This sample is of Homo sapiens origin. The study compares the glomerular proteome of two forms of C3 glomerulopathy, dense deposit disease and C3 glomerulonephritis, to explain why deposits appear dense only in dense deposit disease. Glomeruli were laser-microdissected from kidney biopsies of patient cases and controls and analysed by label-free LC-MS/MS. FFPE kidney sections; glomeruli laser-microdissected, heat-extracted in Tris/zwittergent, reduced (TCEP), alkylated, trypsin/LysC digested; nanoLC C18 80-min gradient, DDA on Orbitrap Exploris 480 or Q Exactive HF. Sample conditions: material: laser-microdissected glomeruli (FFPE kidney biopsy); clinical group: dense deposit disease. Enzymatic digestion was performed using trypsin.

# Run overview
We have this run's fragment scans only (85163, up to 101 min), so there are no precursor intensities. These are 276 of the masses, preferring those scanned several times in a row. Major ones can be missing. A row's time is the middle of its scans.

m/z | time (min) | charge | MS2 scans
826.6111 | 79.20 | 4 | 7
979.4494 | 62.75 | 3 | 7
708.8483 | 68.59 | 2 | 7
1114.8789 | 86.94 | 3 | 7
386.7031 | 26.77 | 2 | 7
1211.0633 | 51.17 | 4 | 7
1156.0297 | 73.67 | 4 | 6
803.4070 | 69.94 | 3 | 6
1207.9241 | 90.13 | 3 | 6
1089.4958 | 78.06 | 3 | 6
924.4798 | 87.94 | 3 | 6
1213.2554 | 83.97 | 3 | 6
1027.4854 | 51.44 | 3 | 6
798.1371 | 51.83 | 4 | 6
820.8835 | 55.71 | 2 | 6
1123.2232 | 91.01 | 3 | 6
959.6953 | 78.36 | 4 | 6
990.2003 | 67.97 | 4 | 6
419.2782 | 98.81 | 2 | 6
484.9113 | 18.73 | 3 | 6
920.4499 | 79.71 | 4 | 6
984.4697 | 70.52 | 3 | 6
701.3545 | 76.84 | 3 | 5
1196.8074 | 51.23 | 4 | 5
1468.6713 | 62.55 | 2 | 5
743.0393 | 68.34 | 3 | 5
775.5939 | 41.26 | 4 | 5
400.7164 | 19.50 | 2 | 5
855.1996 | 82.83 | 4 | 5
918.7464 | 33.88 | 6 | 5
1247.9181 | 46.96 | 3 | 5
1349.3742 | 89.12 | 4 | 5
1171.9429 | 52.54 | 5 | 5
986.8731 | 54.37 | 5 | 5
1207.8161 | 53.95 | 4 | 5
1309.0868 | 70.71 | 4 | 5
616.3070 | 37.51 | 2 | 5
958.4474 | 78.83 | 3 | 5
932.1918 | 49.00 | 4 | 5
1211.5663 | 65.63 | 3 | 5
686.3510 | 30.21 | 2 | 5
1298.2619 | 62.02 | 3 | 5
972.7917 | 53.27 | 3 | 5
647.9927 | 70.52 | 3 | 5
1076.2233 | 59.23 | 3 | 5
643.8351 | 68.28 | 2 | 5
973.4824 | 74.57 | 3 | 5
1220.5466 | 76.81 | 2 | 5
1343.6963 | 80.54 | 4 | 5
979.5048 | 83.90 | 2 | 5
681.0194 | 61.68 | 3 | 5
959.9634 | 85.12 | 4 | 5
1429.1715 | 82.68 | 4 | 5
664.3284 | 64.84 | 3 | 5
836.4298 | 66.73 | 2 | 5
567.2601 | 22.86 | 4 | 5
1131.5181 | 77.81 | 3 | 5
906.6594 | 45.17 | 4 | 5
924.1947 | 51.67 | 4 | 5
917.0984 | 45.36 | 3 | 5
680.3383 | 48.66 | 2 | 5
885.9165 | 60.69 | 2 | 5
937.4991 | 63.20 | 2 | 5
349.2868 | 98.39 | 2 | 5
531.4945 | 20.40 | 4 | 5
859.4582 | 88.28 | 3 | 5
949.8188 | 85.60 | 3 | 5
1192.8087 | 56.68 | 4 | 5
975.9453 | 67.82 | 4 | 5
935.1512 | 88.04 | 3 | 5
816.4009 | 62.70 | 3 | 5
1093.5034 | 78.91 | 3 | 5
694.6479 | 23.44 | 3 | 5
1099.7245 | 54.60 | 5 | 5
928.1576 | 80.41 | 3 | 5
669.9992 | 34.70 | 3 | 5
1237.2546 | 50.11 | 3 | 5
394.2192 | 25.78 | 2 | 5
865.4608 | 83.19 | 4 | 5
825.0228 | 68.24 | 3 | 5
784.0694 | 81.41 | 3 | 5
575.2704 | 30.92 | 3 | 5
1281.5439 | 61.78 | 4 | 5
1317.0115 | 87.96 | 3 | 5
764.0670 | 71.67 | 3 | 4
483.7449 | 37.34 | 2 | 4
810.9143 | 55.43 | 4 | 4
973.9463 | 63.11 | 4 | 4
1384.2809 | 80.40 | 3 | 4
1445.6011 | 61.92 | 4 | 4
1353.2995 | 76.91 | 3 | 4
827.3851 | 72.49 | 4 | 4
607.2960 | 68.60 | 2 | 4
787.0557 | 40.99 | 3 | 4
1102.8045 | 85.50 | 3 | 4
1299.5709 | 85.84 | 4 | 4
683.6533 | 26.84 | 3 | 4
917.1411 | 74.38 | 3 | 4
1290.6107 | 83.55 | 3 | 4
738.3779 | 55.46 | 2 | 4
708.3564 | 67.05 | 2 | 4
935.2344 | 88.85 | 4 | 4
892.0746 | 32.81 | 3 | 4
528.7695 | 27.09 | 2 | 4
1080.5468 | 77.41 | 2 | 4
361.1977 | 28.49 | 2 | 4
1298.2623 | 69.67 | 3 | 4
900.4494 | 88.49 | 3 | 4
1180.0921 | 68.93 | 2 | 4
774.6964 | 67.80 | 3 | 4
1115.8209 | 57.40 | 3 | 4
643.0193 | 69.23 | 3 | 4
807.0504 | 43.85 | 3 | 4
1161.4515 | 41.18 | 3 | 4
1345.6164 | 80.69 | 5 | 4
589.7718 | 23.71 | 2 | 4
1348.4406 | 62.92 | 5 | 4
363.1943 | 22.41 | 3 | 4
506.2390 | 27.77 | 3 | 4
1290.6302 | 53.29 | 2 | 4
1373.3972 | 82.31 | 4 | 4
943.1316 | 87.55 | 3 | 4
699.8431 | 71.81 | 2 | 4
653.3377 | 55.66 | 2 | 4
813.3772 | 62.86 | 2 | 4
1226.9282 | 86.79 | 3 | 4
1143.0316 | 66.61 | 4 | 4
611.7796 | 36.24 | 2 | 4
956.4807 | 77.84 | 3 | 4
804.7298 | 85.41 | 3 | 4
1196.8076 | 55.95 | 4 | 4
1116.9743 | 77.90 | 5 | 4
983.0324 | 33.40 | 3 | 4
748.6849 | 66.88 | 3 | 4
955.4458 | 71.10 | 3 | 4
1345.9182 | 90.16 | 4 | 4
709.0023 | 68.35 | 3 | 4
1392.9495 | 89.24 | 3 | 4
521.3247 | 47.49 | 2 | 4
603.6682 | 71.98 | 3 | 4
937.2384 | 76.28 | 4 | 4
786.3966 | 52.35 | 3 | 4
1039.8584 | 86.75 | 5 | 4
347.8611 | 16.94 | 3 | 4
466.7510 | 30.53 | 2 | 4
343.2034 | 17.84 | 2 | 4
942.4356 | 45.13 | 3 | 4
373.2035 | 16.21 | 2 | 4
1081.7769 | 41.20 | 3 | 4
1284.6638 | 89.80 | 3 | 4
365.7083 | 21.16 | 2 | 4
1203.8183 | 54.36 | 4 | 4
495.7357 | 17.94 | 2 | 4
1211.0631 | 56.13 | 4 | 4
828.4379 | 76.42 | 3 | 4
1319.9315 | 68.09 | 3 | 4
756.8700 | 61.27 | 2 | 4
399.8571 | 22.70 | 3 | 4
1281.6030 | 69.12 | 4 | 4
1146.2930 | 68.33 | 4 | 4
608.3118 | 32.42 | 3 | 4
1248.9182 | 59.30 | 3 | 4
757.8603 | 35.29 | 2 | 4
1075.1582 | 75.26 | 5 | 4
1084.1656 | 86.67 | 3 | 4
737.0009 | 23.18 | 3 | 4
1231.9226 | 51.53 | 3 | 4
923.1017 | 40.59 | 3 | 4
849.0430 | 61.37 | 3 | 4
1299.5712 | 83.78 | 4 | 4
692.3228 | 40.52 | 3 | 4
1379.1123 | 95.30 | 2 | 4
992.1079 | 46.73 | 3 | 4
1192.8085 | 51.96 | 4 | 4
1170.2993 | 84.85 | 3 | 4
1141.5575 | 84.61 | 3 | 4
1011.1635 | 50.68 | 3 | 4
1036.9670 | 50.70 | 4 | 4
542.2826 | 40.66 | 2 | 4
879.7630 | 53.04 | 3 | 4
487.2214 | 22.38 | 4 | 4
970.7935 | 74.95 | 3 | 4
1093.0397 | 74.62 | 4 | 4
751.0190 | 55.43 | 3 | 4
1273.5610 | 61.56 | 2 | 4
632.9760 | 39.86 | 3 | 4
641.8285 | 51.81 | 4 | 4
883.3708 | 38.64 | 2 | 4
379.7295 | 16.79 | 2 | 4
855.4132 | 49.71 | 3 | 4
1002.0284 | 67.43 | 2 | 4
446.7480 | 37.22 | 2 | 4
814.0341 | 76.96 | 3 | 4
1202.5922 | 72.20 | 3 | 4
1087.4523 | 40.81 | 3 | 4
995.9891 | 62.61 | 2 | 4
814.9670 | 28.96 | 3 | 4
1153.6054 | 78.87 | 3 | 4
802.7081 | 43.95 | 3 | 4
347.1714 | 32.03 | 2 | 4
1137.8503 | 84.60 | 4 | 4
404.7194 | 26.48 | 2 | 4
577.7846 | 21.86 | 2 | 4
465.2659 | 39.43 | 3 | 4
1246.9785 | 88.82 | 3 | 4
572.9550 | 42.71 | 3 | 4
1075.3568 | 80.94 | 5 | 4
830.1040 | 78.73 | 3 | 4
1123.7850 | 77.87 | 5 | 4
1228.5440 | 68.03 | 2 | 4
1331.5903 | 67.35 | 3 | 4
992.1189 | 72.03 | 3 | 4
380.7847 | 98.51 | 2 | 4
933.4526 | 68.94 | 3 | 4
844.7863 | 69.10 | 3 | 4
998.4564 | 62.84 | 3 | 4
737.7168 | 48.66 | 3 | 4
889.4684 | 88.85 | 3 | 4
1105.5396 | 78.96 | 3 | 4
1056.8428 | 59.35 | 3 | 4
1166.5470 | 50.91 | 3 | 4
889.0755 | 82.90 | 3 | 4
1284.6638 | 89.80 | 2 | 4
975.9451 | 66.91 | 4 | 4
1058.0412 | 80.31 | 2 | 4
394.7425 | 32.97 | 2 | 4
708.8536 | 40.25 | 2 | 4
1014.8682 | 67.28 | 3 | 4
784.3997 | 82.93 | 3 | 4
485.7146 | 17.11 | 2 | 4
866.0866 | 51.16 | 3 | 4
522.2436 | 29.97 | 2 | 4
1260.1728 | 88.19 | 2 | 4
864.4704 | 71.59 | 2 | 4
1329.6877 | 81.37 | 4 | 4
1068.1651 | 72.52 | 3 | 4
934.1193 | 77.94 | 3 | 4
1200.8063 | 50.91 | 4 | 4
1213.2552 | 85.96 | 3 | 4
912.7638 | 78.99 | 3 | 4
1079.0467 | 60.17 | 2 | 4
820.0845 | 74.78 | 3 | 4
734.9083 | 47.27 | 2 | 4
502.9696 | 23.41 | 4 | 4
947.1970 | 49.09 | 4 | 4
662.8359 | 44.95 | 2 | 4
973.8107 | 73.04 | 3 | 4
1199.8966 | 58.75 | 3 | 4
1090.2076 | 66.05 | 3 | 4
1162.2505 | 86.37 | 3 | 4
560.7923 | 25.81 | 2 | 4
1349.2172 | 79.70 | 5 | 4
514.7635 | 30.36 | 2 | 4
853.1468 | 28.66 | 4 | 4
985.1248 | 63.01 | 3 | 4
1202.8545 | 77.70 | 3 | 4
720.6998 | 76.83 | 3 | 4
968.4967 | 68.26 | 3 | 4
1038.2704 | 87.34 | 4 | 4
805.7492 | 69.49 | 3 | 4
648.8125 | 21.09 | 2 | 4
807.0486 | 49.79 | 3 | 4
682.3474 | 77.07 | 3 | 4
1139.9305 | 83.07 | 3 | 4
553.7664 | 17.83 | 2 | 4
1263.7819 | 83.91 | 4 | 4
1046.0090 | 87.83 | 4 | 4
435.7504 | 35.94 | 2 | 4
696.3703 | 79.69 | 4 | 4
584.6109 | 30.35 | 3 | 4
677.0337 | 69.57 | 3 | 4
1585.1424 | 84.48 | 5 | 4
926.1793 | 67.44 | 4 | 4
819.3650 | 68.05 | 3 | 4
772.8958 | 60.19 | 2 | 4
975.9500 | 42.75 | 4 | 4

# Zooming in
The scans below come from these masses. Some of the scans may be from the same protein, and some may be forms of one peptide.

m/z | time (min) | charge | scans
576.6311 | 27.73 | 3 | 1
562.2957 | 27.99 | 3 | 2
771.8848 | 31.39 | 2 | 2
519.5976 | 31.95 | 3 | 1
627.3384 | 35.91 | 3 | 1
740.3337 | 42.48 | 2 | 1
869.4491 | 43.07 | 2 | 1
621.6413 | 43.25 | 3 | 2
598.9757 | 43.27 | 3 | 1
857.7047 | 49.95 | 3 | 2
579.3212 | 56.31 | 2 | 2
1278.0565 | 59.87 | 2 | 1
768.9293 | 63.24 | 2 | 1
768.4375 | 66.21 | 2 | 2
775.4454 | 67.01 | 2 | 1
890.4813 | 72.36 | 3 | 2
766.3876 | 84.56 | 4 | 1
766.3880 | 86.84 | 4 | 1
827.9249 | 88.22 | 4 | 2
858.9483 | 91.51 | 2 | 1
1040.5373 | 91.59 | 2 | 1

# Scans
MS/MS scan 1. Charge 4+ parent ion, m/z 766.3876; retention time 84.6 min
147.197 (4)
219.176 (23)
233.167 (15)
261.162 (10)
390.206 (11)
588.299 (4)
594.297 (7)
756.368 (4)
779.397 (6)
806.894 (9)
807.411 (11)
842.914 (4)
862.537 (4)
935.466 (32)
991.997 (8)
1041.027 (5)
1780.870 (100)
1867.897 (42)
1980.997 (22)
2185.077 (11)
Sequence: IFELFEVGFLSPATFTVYEYH[Carbamidomethyl]RPDK
ID confidence: 30%
Lower-ranked matches: none of these [70%]
Peak labels: 756.368 [y11++]; 806.894 [y12++]; 1780.870 [y14]; 594.297 [y14+++]; 1867.897 [y15]; 1980.997 [y16]; 2185.077 [y18]; 261.162 [b2]; 390.206 [b3]; 779.397 [b6]; 233.167 [a2]

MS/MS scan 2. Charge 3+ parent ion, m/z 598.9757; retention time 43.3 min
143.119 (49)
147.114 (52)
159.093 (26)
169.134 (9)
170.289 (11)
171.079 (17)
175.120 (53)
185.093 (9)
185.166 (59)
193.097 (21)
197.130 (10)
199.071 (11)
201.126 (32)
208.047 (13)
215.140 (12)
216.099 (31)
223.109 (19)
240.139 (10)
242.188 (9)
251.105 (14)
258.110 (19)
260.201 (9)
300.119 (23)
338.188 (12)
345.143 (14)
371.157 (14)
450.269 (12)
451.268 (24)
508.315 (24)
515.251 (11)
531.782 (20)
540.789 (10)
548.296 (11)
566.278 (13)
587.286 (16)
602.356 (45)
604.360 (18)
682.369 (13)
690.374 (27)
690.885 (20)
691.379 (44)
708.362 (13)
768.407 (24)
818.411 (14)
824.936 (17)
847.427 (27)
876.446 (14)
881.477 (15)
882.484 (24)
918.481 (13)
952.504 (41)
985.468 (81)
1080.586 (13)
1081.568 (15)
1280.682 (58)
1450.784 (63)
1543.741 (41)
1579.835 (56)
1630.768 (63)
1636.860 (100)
Sequence: [Carbamidomethyl]-TGEAVAEKDSEITFIK
ID confidence: 55%
Lower-ranked matches: none of these [45%]
Peak labels: 147.114 [y1]; 260.201 [y2]; 508.315 [y4]; 952.504 [y8]; 1080.586 [y9]; 1280.682 [y11]; 690.374 [y12++]; 1450.784 [y13]; 1579.835 [y14]; 1636.860 [y15]; 216.099 [b2]; 345.143 [b3]; 515.251 [b5]; 242.188 [y2-H2O]; 258.110 [internal GEA]

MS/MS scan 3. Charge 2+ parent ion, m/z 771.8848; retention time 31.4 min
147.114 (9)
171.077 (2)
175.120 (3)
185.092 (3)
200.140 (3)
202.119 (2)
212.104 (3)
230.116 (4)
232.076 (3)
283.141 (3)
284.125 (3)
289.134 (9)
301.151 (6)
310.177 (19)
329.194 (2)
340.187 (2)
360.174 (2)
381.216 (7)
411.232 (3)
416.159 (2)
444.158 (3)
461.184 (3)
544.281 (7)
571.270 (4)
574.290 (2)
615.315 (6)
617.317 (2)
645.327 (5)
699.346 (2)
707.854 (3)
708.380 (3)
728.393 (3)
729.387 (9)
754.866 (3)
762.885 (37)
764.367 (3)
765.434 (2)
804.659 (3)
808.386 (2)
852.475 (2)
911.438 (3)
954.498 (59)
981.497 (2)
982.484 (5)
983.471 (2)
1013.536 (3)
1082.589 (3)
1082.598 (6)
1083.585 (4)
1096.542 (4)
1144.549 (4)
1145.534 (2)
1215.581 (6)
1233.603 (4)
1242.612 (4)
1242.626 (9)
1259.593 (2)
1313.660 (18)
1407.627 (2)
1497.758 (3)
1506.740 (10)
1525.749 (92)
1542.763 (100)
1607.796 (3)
Sequence: QTAC[Carbamidomethyl]KPEIAYAYK
ID confidence: 99%
Peak labels: 147.114 [y1]; 310.177 [y2]; 381.216 [y3]; 544.281 [y4]; 615.315 [y5]; 728.393 [y6]; 954.498 [y8]; 1082.589 [y9]; 1242.612 [y10]; 1313.660 [y11]; 707.854 [y12++]; 230.116 [b2]; 301.151 [b3]; 461.184 [b4]; 1233.603 [b11]; 699.346 [y12-NH3++]; 212.104 [b2-H2O]; 283.141 [b3-H2O]; 284.125 [b3-NH3]; 444.158 [b4-NH3]; 571.270 [b5-H2O]; 911.438 [b8-NH3]; 981.497 [b9-H2O]; 982.484 [b9-NH3]; 1144.549 [b10-H2O]; 1145.534 [b10-NH3]; 1215.581 [b11-H2O]; 202.119 [a2]; 762.885 [precursor-H2O++]; 1542.763 [precursor]; 232.076 [internal AC[Carbamidomethyl]]; 289.134 [internal C[Carbamidomethyl]K]; 340.187 [internal PEI]; 360.174 [internal AC[Carbamidomethyl]K]; 574.290 [internal PEIAY]; 645.327 [internal PEIAYA]; 1083.585 [y9 iso1]

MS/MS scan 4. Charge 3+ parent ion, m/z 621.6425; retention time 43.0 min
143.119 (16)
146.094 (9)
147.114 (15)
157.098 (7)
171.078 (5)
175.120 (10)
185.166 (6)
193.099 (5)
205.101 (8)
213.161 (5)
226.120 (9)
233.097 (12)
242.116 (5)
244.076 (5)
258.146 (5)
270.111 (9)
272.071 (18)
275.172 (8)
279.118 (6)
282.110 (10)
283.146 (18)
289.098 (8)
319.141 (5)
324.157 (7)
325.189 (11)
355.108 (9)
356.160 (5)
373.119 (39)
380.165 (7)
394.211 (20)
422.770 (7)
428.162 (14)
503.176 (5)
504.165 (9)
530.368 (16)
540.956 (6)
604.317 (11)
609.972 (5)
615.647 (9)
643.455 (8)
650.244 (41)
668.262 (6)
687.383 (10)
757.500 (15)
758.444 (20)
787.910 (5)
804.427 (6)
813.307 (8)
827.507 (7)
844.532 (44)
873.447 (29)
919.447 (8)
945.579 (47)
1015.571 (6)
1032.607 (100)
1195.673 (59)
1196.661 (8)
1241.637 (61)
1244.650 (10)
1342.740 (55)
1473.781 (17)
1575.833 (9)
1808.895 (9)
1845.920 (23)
Sequence: QC[Carbamidomethyl]TMFYSTSNIK[Methyl]IQK
ID confidence: 90%
Peak labels: 147.114 [y1]; 275.172 [y2]; 530.368 [y4]; 643.455 [y5]; 757.500 [y6]; 844.532 [y7]; 422.770 [y7++]; 945.579 [y8]; 1032.607 [y9]; 1195.673 [y10]; 1342.740 [y11]; 1473.781 [y12]; 787.910 [y13++]; 289.098 [b2]; 668.262 [b5]; 258.146 [y2-NH3]; 827.507 [y7-NH3]; 1015.571 [y9-NH3]; 272.071 [b2-NH3]; 373.119 [b3-NH3]; 503.176 [b4-H2O]; 504.165 [b4-NH3]; 650.244 [b5-H2O]; 813.307 [b6-H2O]; 615.647 [precursor-H2O+++]; 205.101 [internal TM-CO]; 233.097 [internal TM]; 279.118 [internal MF]; 380.165 [internal TMF]

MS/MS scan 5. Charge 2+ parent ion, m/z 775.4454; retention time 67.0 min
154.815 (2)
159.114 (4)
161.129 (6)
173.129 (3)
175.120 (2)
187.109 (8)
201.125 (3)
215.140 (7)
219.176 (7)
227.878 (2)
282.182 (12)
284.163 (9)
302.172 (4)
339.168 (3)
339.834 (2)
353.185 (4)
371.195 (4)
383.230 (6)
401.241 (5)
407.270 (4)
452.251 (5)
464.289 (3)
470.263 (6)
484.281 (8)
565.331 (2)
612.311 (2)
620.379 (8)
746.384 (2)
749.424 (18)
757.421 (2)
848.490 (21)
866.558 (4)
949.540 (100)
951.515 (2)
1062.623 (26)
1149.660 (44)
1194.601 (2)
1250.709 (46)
Sequence: no reliable match

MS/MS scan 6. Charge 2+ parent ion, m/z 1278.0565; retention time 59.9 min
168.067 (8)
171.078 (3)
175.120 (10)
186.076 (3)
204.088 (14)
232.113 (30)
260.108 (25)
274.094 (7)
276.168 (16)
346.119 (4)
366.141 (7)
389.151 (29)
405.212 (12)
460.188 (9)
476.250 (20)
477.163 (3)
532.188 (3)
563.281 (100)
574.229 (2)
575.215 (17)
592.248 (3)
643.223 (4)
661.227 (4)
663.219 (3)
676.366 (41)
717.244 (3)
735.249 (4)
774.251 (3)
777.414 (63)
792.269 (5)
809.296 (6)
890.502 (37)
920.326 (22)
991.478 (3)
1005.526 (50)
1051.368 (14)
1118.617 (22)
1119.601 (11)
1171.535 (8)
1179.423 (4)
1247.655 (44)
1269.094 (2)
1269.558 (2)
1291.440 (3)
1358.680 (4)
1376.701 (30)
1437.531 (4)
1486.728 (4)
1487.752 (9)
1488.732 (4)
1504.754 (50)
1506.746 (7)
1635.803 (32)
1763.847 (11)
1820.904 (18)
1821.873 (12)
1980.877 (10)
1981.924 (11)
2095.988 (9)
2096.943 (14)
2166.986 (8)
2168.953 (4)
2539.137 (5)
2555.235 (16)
Sequence: C[Carbamidomethyl]VEADC[Carbamidomethyl]GQMQEELDLTISAETR
ID confidence: 99%
Peak labels: 175.120 [y1]; 276.168 [y2]; 405.212 [y3]; 476.250 [y4]; 563.281 [y5]; 676.366 [y6]; 777.414 [y7]; 890.502 [y8]; 1005.526 [y9]; 1118.617 [y10]; 1247.655 [y11]; 1376.701 [y12]; 1504.754 [y13]; 1635.803 [y14]; 1763.847 [y15]; 2166.986 [y19]; 260.108 [b2]; 389.151 [b3]; 460.188 [b4]; 575.215 [b5]; 735.249 [b6]; 792.269 [b7]; 920.326 [b8]; 1051.368 [b9]; 1179.423 [b10]; 1437.531 [b12]; 1358.680 [y12-H2O]; 1486.728 [y13-H2O]; 717.244 [b6-H2O]; 774.251 [b7-H2O]; 1291.440 [b11-NH3]; 232.113 [a2]; 1269.558 [precursor-NH3++]; 346.119 [internal C[Carbamidomethyl]GQ]; 477.163 [internal C[Carbamidomethyl]GQM]

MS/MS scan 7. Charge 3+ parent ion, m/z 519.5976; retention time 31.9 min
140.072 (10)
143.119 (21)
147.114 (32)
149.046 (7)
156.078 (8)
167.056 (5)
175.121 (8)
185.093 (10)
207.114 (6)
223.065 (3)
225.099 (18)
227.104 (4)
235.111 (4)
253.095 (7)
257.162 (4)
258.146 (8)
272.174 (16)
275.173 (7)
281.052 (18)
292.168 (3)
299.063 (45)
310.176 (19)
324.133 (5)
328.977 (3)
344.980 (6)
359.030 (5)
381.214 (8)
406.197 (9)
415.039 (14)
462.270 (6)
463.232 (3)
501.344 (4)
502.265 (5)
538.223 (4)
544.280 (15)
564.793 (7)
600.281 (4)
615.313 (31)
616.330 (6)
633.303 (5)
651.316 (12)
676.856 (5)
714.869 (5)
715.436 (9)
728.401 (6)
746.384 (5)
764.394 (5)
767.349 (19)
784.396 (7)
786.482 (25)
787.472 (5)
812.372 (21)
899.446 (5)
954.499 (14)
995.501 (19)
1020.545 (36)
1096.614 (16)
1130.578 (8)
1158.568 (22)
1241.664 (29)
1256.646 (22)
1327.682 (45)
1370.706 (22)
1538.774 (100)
Against scan 3, the neutral mass is about 14.02 Da heavier. The peaks in common include that scan's y1, y2, y3, y4, y5, y6 and y8. Shifted by that mass, divided by the ion's charge: scan 3's y9 to 1096.614, y10 to 1256.646, y11 to 1327.682, y12++ to 714.869.
Sequence: QTAC[Carbamidomethyl]K[Methyl]PEIAYAYK
ID confidence: 90%
Peak labels: 147.114 [y1]; 310.176 [y2]; 381.214 [y3]; 544.280 [y4]; 615.313 [y5]; 728.401 [y6]; 954.499 [y8]; 1096.614 [y9]; 1256.646 [y10]; 1327.682 [y11]; 714.869 [y12++]; 292.168 [y2-H2O]; 812.372 [b7-NH3]; 406.197 [b7-H2O++]; 463.232 [b8-NH3++]; 995.501 [b9-H2O]; 1158.568 [b10-H2O]

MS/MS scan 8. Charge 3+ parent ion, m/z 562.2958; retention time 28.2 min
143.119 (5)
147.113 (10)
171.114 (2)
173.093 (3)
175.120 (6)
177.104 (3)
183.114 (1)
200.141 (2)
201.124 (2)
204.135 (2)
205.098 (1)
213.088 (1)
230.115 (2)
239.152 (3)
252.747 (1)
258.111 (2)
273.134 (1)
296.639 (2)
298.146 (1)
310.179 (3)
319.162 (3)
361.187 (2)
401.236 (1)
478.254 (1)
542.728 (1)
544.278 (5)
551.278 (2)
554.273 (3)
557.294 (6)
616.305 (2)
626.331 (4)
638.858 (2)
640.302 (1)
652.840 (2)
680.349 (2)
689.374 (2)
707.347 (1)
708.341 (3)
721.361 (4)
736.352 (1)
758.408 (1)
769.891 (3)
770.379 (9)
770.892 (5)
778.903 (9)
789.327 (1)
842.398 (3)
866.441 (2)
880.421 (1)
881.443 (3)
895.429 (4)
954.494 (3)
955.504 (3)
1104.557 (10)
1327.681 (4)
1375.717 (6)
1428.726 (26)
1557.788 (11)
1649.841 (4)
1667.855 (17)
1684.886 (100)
Against scan 7, this peptide measures about 128.09 Da heavier. Recurring here: that scan's y1, y2, y4, y8 and y11. Moved by the same mass, divided by the ion's charge: that scan's y12++ to 778.903 (y13++ here).
Sequence: KQTAC[Carbamidomethyl]K[Methyl]PEIAYAYK
ID confidence: 85%
Lower-ranked matches: none of these [15%]
Peak labels: 147.113 [y1]; 310.179 [y2]; 544.278 [y4]; 954.494 [y8]; 1327.681 [y11]; 1428.726 [y12]; 778.903 [y13++]; 652.840 [b11++]; 1375.717 [b12]; 769.891 [b13++]; 770.379 [y13-NH3++]; 239.152 [b2-H2O]; 1684.886 [precursor]; 955.504 [y8 iso1]

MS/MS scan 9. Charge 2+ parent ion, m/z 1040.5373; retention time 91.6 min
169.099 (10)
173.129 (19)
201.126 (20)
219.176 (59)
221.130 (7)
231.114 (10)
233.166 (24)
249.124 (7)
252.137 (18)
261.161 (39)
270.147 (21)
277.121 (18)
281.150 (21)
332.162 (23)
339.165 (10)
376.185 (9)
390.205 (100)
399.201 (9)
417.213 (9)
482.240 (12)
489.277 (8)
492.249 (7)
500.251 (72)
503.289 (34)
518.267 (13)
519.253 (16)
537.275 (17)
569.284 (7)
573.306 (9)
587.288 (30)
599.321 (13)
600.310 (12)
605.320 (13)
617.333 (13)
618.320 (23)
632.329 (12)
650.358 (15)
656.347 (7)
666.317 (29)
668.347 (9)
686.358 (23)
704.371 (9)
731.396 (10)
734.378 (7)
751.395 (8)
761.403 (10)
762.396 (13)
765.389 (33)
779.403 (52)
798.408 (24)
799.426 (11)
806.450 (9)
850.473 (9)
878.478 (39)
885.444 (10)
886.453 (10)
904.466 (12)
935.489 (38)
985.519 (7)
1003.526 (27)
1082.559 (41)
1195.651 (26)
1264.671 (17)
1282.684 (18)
Sequence: IFELFEVGFLSPATFTVY
ID confidence: 99%
Peak labels: 281.150 [y2]; 798.408 [y7]; 885.444 [y8]; 261.161 [b2]; 390.205 [b3]; 503.289 [b4]; 650.358 [b5]; 779.403 [b6]; 878.478 [b7]; 935.489 [b8]; 1082.559 [b9]; 1195.651 [b10]; 1282.684 [b11]; 761.403 [b6-H2O]; 1264.671 [b11-H2O]; 233.166 [a2]; 850.473 [a7]; 252.137 [internal PAT-H2O]; 270.147 [internal PAT]; 417.213 [internal PATF]; 489.277 [internal LFEV]; 518.267 [internal PATFT]; 537.275 [internal FELF]; 617.333 [internal PATFTV]; 886.453 [y8 iso1]

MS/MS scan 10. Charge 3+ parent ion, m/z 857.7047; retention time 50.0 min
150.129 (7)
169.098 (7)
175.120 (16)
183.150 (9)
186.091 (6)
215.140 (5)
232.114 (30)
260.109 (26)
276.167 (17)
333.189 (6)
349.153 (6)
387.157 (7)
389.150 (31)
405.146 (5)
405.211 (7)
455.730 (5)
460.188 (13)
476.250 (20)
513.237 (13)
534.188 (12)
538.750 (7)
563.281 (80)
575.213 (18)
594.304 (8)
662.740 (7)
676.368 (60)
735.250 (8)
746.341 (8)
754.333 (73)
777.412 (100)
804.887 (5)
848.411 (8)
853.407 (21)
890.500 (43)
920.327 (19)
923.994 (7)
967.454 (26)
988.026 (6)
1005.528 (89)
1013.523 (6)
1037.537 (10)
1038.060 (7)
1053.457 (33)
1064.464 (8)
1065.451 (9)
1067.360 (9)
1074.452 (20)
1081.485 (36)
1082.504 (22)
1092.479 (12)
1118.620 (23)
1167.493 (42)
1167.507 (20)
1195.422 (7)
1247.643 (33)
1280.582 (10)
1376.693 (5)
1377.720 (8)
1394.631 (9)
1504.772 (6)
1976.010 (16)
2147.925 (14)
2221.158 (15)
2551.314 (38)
Against scan 6, this peptide measures about 15.99 Da heavier. Shared peaks include scan 6's y6, y7, y8, y9, y10, y11, y12 and y13. Shifted by that mass: scan 6's b9 to 1067.360, b10 to 1195.422.
Sequence: C[Carbamidomethyl]VEADC[Carbamidomethyl]GQM[Oxidation]QEELDLTISAETR
ID confidence: 99%
Peak labels: 175.120 [y1]; 276.167 [y2]; 405.211 [y3]; 476.250 [y4]; 563.281 [y5]; 676.368 [y6]; 777.412 [y7]; 890.500 [y8]; 1005.528 [y9]; 1118.620 [y10]; 1247.643 [y11]; 1376.693 [y12]; 1504.772 [y13]; 260.109 [b2]; 389.150 [b3]; 460.188 [b4]; 575.213 [b5]; 735.250 [b6]; 920.327 [b8]; 1067.360 [b9]; 1195.422 [b10]; 232.114 [a2]; 215.140 [internal LT]; 405.146 [internal M[Oxidation]QE]; 534.188 [internal M[Oxidation]QEE]

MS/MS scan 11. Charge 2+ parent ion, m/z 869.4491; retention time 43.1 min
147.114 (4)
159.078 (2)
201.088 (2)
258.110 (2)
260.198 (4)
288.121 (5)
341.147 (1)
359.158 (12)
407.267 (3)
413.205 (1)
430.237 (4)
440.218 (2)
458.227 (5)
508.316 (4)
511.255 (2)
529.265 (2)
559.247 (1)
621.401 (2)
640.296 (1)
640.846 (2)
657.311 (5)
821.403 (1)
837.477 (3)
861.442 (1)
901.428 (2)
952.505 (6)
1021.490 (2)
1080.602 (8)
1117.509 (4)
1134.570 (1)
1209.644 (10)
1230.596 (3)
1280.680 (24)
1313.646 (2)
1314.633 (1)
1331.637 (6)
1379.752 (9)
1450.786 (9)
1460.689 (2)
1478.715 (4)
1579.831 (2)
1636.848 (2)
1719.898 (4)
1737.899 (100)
Sequence: TGEAVAEKDSEITFIK
ID confidence: 99%
Peak labels: 147.114 [y1]; 260.198 [y2]; 407.267 [y3]; 508.316 [y4]; 621.401 [y5]; 837.477 [y7]; 952.505 [y8]; 1080.602 [y9]; 1209.644 [y10]; 1280.680 [y11]; 640.846 [y11++]; 1379.752 [y12]; 1450.786 [y13]; 1579.831 [y14]; 1636.848 [y15]; 159.078 [b2]; 288.121 [b3]; 359.158 [b4]; 458.227 [b5]; 529.265 [b6]; 901.428 [b9]; 1117.509 [b11]; 1230.596 [b12]; 1331.637 [b13]; 1478.715 [b14]; 341.147 [b4-H2O]; 440.218 [b5-H2O]; 511.255 [b6-H2O]; 640.296 [b7-H2O]; 1460.689 [b14-H2O]; 1737.899 [precursor]; 201.088 [internal EA]; 258.110 [internal GEA]

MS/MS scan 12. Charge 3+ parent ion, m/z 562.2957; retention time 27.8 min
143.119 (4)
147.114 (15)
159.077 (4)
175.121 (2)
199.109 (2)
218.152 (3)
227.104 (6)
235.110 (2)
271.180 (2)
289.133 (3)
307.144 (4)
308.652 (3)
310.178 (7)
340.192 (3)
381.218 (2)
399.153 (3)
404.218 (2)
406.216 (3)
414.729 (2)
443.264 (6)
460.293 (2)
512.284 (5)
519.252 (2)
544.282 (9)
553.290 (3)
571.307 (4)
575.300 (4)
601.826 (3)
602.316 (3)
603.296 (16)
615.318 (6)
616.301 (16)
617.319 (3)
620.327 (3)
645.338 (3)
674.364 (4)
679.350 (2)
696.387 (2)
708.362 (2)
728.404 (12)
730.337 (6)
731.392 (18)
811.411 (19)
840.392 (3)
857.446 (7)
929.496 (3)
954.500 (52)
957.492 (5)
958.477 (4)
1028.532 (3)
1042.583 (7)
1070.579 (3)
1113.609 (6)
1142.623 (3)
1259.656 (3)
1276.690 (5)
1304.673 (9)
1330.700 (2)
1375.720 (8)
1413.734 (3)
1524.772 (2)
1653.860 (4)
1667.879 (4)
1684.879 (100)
Same precursor as scan 8 and at about the same time. A modification may sit on another residue here, which would move the fragments between the two sites. Recurring here: scan 8's b12, y1, y2, y4 and y8.
Sequence: K[Methyl]QTAC[Carbamidomethyl]KPEIAYAYK
ID confidence: 90%
Peak labels: 147.114 [y1]; 310.178 [y2]; 381.218 [y3]; 544.282 [y4]; 615.318 [y5]; 728.404 [y6]; 857.446 [y7]; 954.500 [y8]; 271.180 [b2]; 443.264 [b4]; 603.296 [b5]; 731.392 [b6]; 414.729 [b7++]; 957.492 [b8]; 1070.579 [b9]; 571.307 [b10++]; 1304.673 [b11]; 1375.720 [b12]; 1524.772 [y13-H2O]; 811.411 [b7-NH3]; 406.216 [b7-NH3++]; 679.350 [b12-H2O++]; 575.300 [a5]; 929.496 [a8]; 1042.583 [a9]; 1684.879 [precursor]; 199.109 [internal PE-CO]; 227.104 [internal PE]; 235.110 [internal AY]; 289.133 [internal C[Carbamidomethyl]K]; 340.192 [internal PEI]

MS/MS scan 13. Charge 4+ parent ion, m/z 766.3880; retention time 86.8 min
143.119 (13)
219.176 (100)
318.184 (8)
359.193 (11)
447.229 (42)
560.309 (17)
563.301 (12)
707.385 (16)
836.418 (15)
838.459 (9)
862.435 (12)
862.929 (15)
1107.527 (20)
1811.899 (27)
Sequence: [Carbamidomethyl]-IFELFEVGFLSPATFTVYEYHRPDK
ID confidence: 40%
Lower-ranked matches: none of these [60%]
Peak labels: 359.193 [y3]; 1107.527 [y8]; 862.435 [y14++]; 318.184 [b2]; 447.229 [b3]; 560.309 [b4]; 707.385 [b5]; 836.418 [b6]; 143.119 [a1]; 862.929 [y14++ iso1]

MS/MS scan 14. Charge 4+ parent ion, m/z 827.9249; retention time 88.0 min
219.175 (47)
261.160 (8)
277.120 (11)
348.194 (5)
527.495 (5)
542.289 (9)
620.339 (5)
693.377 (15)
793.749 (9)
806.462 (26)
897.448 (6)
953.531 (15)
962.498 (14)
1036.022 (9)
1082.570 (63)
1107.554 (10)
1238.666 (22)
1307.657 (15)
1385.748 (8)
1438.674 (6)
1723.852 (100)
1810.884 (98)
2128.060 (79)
Sequence: FRIFELFEVGFLSPATFTVYEYHRPDK
ID confidence: 90%
Peak labels: 1307.657 [y10]; 1723.852 [y14]; 1810.884 [y15]; 962.498 [y16++]; 1036.022 [y17++]; 2128.060 [y18]; 693.377 [b5]; 806.462 [b6]; 953.531 [b7]; 1082.570 [b8]; 1238.666 [b10]; 1385.748 [b11]; 897.448 [y15-NH3++]; 261.160 [internal IF]; 277.120 [internal FE]; 348.194 [internal FLS]

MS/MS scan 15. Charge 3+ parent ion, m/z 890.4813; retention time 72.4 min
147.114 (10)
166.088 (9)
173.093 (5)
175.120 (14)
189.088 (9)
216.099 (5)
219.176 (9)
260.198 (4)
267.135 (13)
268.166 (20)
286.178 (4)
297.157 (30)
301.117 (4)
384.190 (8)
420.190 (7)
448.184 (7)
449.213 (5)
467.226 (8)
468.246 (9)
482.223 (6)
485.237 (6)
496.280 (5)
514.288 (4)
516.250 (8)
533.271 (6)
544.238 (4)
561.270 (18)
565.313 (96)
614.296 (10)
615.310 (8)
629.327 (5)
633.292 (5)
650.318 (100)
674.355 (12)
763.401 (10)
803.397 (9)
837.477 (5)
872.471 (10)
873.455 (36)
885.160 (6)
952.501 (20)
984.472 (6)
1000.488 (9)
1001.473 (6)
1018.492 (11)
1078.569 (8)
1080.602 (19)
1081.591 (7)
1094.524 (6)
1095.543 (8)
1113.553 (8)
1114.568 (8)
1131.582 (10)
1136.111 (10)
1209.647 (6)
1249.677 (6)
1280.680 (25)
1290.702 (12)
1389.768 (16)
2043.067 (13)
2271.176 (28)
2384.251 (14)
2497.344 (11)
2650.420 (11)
Compared with scan 11, the neutral mass is about 931.54 Da heavier. Recurring here: that scan's y1, y2, y7, y8, y9, y10 and y11. Shifted by that mass: that scan's b4 to 1290.702 (b12 here), b5 to 1389.768 (b13 here).
Sequence: ATLLDIYK[Methyl]TGEAVAEKDSEITFIK
ID confidence: 70%
Lower-ranked matches: ATLLDIYKTGE[Methyl]AVAEKDSEITFIK [15%]; none of these [15%]
The doubt is over which residue is modified.
Peak labels under the best match: 147.114 [y1]; 260.198 [y2]; 837.477 [y7]; 952.501 [y8]; 1080.602 [y9]; 1209.647 [y10]; 1280.680 [y11]; 2043.067 [y18]; 1078.569 [y19++]; 2271.176 [y20]; 1136.111 [y20++]; 2384.251 [y21]; 2497.344 [y22]; 173.093 [b2]; 286.178 [b3]; 514.288 [b5]; 1290.702 [b12]; 1389.768 [b13]; 468.246 [y8-NH3++]; 268.166 [b3-H2O]; 496.280 [b5-H2O]

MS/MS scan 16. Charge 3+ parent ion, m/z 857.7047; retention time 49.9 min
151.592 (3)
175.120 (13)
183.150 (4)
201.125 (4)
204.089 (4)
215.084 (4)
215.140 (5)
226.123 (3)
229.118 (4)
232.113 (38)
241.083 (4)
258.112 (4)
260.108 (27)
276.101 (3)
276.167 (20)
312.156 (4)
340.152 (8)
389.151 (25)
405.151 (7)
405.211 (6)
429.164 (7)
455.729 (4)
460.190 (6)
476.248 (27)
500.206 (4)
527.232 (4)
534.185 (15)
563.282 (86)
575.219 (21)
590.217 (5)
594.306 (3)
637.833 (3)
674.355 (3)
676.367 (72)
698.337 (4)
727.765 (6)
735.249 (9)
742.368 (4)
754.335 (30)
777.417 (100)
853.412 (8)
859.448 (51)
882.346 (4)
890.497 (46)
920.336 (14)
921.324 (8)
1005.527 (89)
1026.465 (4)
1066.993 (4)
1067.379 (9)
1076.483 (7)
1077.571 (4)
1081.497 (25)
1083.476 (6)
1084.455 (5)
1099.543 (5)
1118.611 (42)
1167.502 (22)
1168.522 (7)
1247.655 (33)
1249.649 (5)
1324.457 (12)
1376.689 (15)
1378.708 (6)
The same precursor as scan 10 and at about the same time. The peaks in common include that scan's y5, y6, y7, y8, y9, y10, y11 and y12.
Sequence: C[Carbamidomethyl]VEADC[Carbamidomethyl]GQM[Oxidation]QEELDLTISAETR
ID confidence: 99%
Peak labels: 175.120 [y1]; 276.167 [y2]; 405.211 [y3]; 476.248 [y4]; 563.282 [y5]; 676.367 [y6]; 777.417 [y7]; 890.497 [y8]; 1005.527 [y9]; 1118.611 [y10]; 1247.655 [y11]; 1376.689 [y12]; 260.108 [b2]; 389.151 [b3]; 460.190 [b4]; 575.219 [b5]; 735.249 [b6]; 920.336 [b8]; 1067.379 [b9]; 1324.457 [b11]; 1083.476 [y19-NH3++]; 232.113 [a2]; 201.125 [internal IS]; 215.140 [internal LT]; 229.118 [internal VE]; 258.112 [internal QE]; 276.101 [internal QM[Oxidation]]

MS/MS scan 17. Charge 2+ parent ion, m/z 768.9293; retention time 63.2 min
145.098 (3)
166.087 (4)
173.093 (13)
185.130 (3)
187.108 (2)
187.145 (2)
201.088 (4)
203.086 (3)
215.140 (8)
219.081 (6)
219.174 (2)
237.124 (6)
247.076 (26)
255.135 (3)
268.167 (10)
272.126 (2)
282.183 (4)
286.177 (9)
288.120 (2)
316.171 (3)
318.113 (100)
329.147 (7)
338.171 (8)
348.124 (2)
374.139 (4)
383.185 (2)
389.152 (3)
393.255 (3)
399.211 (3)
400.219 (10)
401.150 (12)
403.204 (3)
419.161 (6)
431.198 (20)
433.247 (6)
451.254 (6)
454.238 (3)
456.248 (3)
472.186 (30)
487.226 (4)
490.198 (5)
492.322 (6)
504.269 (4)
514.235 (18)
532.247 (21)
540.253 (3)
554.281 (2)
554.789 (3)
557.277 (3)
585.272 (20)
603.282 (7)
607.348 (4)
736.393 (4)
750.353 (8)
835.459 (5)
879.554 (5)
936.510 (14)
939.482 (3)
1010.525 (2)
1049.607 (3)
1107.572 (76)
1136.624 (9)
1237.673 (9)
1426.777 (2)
Sequence: VSITSITVEN[Deamidated]VFVK
ID confidence: 90%
Peak labels: 393.255 [y3]; 492.322 [y4]; 607.348 [y5]; 736.393 [y6]; 835.459 [y7]; 936.510 [y8]; 1049.607 [y9]; 1136.624 [y10]; 1237.673 [y11]; 187.108 [b2]; 282.183 [b3-H2O]

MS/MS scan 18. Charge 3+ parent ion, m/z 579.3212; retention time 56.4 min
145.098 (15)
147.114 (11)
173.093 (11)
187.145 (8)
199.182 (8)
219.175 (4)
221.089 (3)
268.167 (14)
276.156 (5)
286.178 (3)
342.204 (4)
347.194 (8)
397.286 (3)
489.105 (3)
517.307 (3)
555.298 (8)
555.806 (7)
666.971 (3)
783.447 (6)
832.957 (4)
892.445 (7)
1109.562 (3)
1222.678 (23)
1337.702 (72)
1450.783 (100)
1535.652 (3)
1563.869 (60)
Sequence: ATLLDIYK[Methyl]TGEAVAEK
ID confidence: 70%
Lower-ranked matches: ATLLDIYKTGE[Methyl]AVAEK [15%]; none of these [15%]
The doubt is over which residue is modified.
Peak labels under the best match: 147.114 [y1]; 276.156 [y2]; 347.194 [y3]; 517.307 [y5]; 555.298 [y10++]; 1222.678 [y11]; 1337.702 [y12]; 1450.783 [y13]; 1563.869 [y14]; 832.957 [y15++]; 173.093 [b2]; 286.178 [b3]; 268.167 [b3-H2O]; 145.098 [a2]; 342.204 [internal LLD]

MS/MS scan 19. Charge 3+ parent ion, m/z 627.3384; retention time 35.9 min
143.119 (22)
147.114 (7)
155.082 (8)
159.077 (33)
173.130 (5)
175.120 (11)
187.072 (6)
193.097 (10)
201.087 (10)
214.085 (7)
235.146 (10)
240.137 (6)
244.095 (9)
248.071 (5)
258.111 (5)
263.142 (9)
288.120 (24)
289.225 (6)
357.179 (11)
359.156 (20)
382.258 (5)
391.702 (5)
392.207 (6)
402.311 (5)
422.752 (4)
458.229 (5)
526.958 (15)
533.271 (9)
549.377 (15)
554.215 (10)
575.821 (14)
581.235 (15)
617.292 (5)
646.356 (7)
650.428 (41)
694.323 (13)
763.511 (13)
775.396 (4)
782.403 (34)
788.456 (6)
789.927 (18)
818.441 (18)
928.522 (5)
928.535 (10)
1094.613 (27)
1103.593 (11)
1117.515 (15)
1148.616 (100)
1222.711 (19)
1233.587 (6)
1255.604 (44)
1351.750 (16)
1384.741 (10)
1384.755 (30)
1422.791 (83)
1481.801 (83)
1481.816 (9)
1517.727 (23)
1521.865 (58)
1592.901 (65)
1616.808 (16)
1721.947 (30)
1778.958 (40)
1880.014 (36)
Compared with scan 11, the neutral mass is about 142.11 Da heavier. Recurring here: that scan's b2, b3, b4, b5, b11 and y1. Shifted by that mass: scan 11's y2 to 402.311 (y3 here), y3 to 549.377 (y4 here), y4 to 650.428 (y5 here), y5 to 763.511 (y6 here), y8 to 1094.613 (y9 here).
Sequence: TGEAVAEKDSEITFIK[Methyl]K
ID confidence: 75%
Lower-ranked matches: TGEAVAEKDSEITFIKK[Methyl] [15%]
The doubt is over which residue is modified.
Peak labels under the best match: 147.114 [y1]; 289.225 [y2]; 402.311 [y3]; 549.377 [y4]; 650.428 [y5]; 763.511 [y6]; 382.258 [y6++]; 1094.613 [y9]; 1222.711 [y10]; 1351.750 [y11]; 1422.791 [y12]; 1521.865 [y13]; 1592.901 [y14]; 1721.947 [y15]; 1778.958 [y16]; 159.077 [b2]; 288.120 [b3]; 359.156 [b4]; 458.229 [b5]; 1117.515 [b11]; 1880.014 [precursor]; 187.072 [internal GE]; 201.087 [internal EA]; 258.111 [internal GEA]; 357.179 [internal GEAV]

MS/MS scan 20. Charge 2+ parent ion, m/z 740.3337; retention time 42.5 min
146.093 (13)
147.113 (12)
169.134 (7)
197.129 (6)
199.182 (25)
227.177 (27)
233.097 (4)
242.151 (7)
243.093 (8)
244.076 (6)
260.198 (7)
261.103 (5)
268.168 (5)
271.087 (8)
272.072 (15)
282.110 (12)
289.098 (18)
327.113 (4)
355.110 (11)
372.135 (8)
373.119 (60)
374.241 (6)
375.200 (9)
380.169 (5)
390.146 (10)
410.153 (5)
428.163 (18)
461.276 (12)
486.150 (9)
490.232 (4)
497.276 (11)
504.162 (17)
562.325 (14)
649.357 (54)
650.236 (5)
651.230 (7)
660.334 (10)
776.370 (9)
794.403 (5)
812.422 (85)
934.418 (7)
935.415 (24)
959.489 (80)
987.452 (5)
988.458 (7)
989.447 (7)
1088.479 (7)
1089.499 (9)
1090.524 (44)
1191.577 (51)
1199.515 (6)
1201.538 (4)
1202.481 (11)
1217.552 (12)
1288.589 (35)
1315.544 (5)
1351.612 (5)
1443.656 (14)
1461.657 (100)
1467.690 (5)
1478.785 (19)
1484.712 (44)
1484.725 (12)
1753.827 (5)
Relative to scan 4, this peptide measures about 383.25 Da lighter. Shared peaks include that scan's b2 and y1. Moved by the same mass: scan 4's y5 to 260.198 (y2 here), y6 to 374.241 (y3 here), y7 to 461.276 (y4 here), y8 to 562.325 (y5 here), y9 to 649.357 (y6 here).
Sequence: QC[Carbamidomethyl]TMFYSTSNIK
ID confidence: 99%
Peak labels: 147.113 [y1]; 260.198 [y2]; 374.241 [y3]; 461.276 [y4]; 562.325 [y5]; 649.357 [y6]; 812.422 [y7]; 959.489 [y8]; 1090.524 [y9]; 1191.577 [y10]; 1351.612 [y11]; 289.098 [b2]; 390.146 [b3]; 794.403 [y7-H2O]; 271.087 [b2-H2O]; 272.072 [b2-NH3]; 372.135 [b3-H2O]; 373.119 [b3-NH3]; 504.162 [b4-NH3]; 650.236 [b5-H2O]; 651.230 [b5-NH3]; 1202.481 [b10-H2O]; 1315.544 [b11-H2O]; 261.103 [a2]; 233.097 [internal TM]; 380.169 [internal TMF]

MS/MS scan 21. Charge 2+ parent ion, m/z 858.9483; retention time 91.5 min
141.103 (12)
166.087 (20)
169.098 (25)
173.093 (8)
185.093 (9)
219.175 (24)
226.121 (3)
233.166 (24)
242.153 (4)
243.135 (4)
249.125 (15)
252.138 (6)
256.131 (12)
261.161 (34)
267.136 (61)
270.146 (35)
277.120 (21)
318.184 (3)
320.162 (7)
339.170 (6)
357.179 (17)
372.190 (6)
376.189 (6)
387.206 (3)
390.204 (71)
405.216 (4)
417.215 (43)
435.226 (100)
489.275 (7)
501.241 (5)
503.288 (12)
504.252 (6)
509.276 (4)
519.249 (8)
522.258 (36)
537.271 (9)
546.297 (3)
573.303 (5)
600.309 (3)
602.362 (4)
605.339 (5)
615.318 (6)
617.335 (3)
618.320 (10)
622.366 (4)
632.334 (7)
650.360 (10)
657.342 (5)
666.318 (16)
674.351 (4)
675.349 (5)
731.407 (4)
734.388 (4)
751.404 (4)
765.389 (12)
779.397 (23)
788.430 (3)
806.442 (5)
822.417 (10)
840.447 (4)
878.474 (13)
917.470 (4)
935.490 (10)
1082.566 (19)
Compared with scan 9, this peptide measures about 363.18 Da lighter. Recurring here: that scan's b2, b3, b4, b5, b6, b7, b8 and b9. Shifted by that mass: that scan's y7 to 435.226 (y4 here), y8 to 522.258 (y5 here).
Sequence: IFELFEVGFLSPATF
ID confidence: 99%
Peak labels: 166.087 [y1]; 267.136 [y2]; 435.226 [y4]; 522.258 [y5]; 261.161 [b2]; 390.204 [b3]; 503.288 [b4]; 650.360 [b5]; 779.397 [b6]; 878.474 [b7]; 935.490 [b8]; 1082.566 [b9]; 249.125 [y2-H2O]; 320.162 [y3-H2O]; 417.215 [y4-H2O]; 504.252 [y5-H2O]; 617.335 [y6-H2O]; 372.190 [b3-H2O]; 233.166 [a2]; 622.366 [a5]; 751.404 [a6]; 141.103 [internal PA-CO]; 169.098 [internal PA]; 173.093 [internal AT]; 185.093 [internal SP]; 243.135 [internal EL]; 252.138 [internal PAT-H2O]; 256.131 [internal SPA]; 270.146 [internal PAT]; 277.120 [internal FE]; 318.184 [internal GFL]; 357.179 [internal SPAT]; 376.189 [internal FEV]; 405.216 [internal GFLS]; 489.275 [internal LFEV]; 519.249 [internal ELFE]; 537.271 [internal FELF]

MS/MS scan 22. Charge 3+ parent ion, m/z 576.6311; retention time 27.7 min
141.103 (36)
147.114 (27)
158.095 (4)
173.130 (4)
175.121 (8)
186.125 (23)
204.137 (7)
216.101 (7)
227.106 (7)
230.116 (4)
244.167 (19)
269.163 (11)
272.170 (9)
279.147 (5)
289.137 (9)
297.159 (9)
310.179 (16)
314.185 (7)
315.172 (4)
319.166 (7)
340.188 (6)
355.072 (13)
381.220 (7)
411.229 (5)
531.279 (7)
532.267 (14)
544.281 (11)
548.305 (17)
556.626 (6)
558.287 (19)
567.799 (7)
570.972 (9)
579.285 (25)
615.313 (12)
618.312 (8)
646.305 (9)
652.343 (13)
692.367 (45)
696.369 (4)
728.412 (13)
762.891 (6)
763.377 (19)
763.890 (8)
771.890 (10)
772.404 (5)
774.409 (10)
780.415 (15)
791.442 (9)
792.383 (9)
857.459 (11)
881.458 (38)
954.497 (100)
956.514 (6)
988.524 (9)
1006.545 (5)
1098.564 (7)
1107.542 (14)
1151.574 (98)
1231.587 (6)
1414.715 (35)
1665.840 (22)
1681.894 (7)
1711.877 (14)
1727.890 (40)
Against scan 8, this peptide measures about 43.01 Da heavier. Recurring here: that scan's y1, y2, y4 and y8.
Sequence: [Carbamidomethyl]-KQTAC[Carbamidomethyl]KPEIAYAYK
ID confidence: 65%
Lower-ranked matches: K[Carbamidomethyl]QTAC[Carbamidomethyl]KPEIAYAYK [20%]
The doubt is over which residue is modified.
Peak labels under the best match: 147.114 [y1]; 310.179 [y2]; 381.220 [y3]; 544.281 [y4]; 615.313 [y5]; 728.412 [y6]; 857.459 [y7]; 954.497 [y8]; 1414.715 [y12]; 771.890 [y13++]; 186.125 [b1]; 314.185 [b2]; 646.305 [b5]; 774.409 [b6]; 762.891 [y13-H2O++]; 763.377 [y13-NH3++]; 297.159 [b2-NH3]; 618.312 [a5]; 1727.890 [precursor]; 340.188 [internal PEI]; 411.229 [internal PEIA]

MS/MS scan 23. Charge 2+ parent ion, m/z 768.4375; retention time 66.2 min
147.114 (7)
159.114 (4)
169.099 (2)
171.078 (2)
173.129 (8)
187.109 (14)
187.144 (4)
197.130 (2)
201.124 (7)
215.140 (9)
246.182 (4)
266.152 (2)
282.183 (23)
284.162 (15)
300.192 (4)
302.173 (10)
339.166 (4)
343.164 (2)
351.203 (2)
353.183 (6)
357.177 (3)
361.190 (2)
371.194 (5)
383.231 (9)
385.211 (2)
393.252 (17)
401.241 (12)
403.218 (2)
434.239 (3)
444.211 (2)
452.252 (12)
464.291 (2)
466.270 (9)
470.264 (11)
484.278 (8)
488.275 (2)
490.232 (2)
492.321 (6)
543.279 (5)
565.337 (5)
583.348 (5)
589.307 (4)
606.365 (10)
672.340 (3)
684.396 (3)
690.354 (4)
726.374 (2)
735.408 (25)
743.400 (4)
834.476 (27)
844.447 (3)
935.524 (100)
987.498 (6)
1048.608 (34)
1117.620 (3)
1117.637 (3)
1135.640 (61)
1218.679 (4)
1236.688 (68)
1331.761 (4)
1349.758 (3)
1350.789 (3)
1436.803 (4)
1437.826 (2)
Against scan 17, this peptide measures about 0.98 Da lighter. Shared peaks include scan 17's b2, y3 and y4. Shifted by that mass: that scan's y5 to 606.365, y6 to 735.408, y7 to 834.476, y8 to 935.524, y9 to 1048.608.
Sequence: VSITSITVENVFVK
ID confidence: 99%
Peak labels: 147.114 [y1]; 246.182 [y2]; 393.252 [y3]; 492.321 [y4]; 606.365 [y5]; 735.408 [y6]; 834.476 [y7]; 935.524 [y8]; 1048.608 [y9]; 1135.640 [y10]; 1236.688 [y11]; 1436.803 [y13]; 187.109 [b2]; 300.192 [b3]; 401.241 [b4]; 488.275 [b5]; 1117.620 [y10-H2O]; 1218.679 [y11-H2O]; 1331.761 [y12-H2O]; 169.099 [b2-H2O]; 282.183 [b3-H2O]; 383.231 [b4-H2O]; 470.264 [b5-H2O]; 583.348 [b6-H2O]; 684.396 [b7-H2O]; 159.114 [a2]; 173.129 [internal SI-CO]; 187.144 [internal IT-CO]; 197.130 [internal IT-H2O]; 201.124 [internal SI]; 215.140 [internal IT]; 284.162 [internal SIT-H2O]; 302.173 [internal SIT]; 343.164 [internal VEN]; 361.190 [internal NVF]; 403.218 [internal TSIT]; 444.211 [internal TVEN]; 490.232 [internal ENVF]

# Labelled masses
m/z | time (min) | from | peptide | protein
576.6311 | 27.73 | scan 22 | [Carbamidomethyl]-KQTAC[Carbamidomethyl]KPEIAYAYK (site uncertain) | C5
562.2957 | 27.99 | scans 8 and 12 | K[Methyl]QTAC[Carbamidomethyl]KPEIAYAYK | C5
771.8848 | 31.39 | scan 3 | QTAC[Carbamidomethyl]KPEIAYAYK | C5
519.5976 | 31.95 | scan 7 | QTAC[Carbamidomethyl]K[Methyl]PEIAYAYK | C5
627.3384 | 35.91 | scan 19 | TGEAVAEKDSEITFIK[Methyl]K (site uncertain) | C5
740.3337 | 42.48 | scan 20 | QC[Carbamidomethyl]TMFYSTSNIK | C5
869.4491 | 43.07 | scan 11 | TGEAVAEKDSEITFIK | C5
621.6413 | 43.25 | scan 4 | QC[Carbamidomethyl]TMFYSTSNIK[Methyl]IQK | C5
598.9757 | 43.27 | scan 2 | [Carbamidomethyl]-TGEAVAEKDSEITFIK (uncertain) | C5, if the peptide is right
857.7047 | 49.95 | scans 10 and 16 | C[Carbamidomethyl]VEADC[Carbamidomethyl]GQM[Oxidation]QEELDLTISAETR | C5
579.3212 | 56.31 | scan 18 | ATLLDIYK[Methyl]TGEAVAEK (site uncertain) | C5
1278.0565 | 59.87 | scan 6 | C[Carbamidomethyl]VEADC[Carbamidomethyl]GQMQEELDLTISAETR | C5
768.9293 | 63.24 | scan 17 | VSITSITVEN[Deamidated]VFVK | C5
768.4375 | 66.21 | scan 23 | VSITSITVENVFVK | C5
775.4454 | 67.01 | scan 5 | not assigned | -
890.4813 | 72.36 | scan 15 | ATLLDIYK[Methyl]TGEAVAEKDSEITFIK (site uncertain) | C5
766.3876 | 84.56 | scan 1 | IFELFEVGFLSPATFTVYEYH[Carbamidomethyl]RPDK (only a guess) | C5, if the peptide is right
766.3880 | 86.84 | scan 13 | [Carbamidomethyl]-IFELFEVGFLSPATFTVYEYHRPDK (only a guess) | C5, if the peptide is right
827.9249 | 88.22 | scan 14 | FRIFELFEVGFLSPATFTVYEYHRPDK | C5
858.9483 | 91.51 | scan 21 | IFELFEVGFLSPATF | C5
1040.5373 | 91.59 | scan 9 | IFELFEVGFLSPATFTVY | C5

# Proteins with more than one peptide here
- Scans 3, 4, 6, 7, 8, 9, 10, 11, 12, 14, 15, 16, 17, 18, 19, 20, 21, 22 and 23: 13 peptides of Complement C5 (C5, P01031). These scans cover residues 1477-1518, 1527-1576 and 1579-1603 of its 1676 residues. Scans 1, 2 and 13 may belong here too.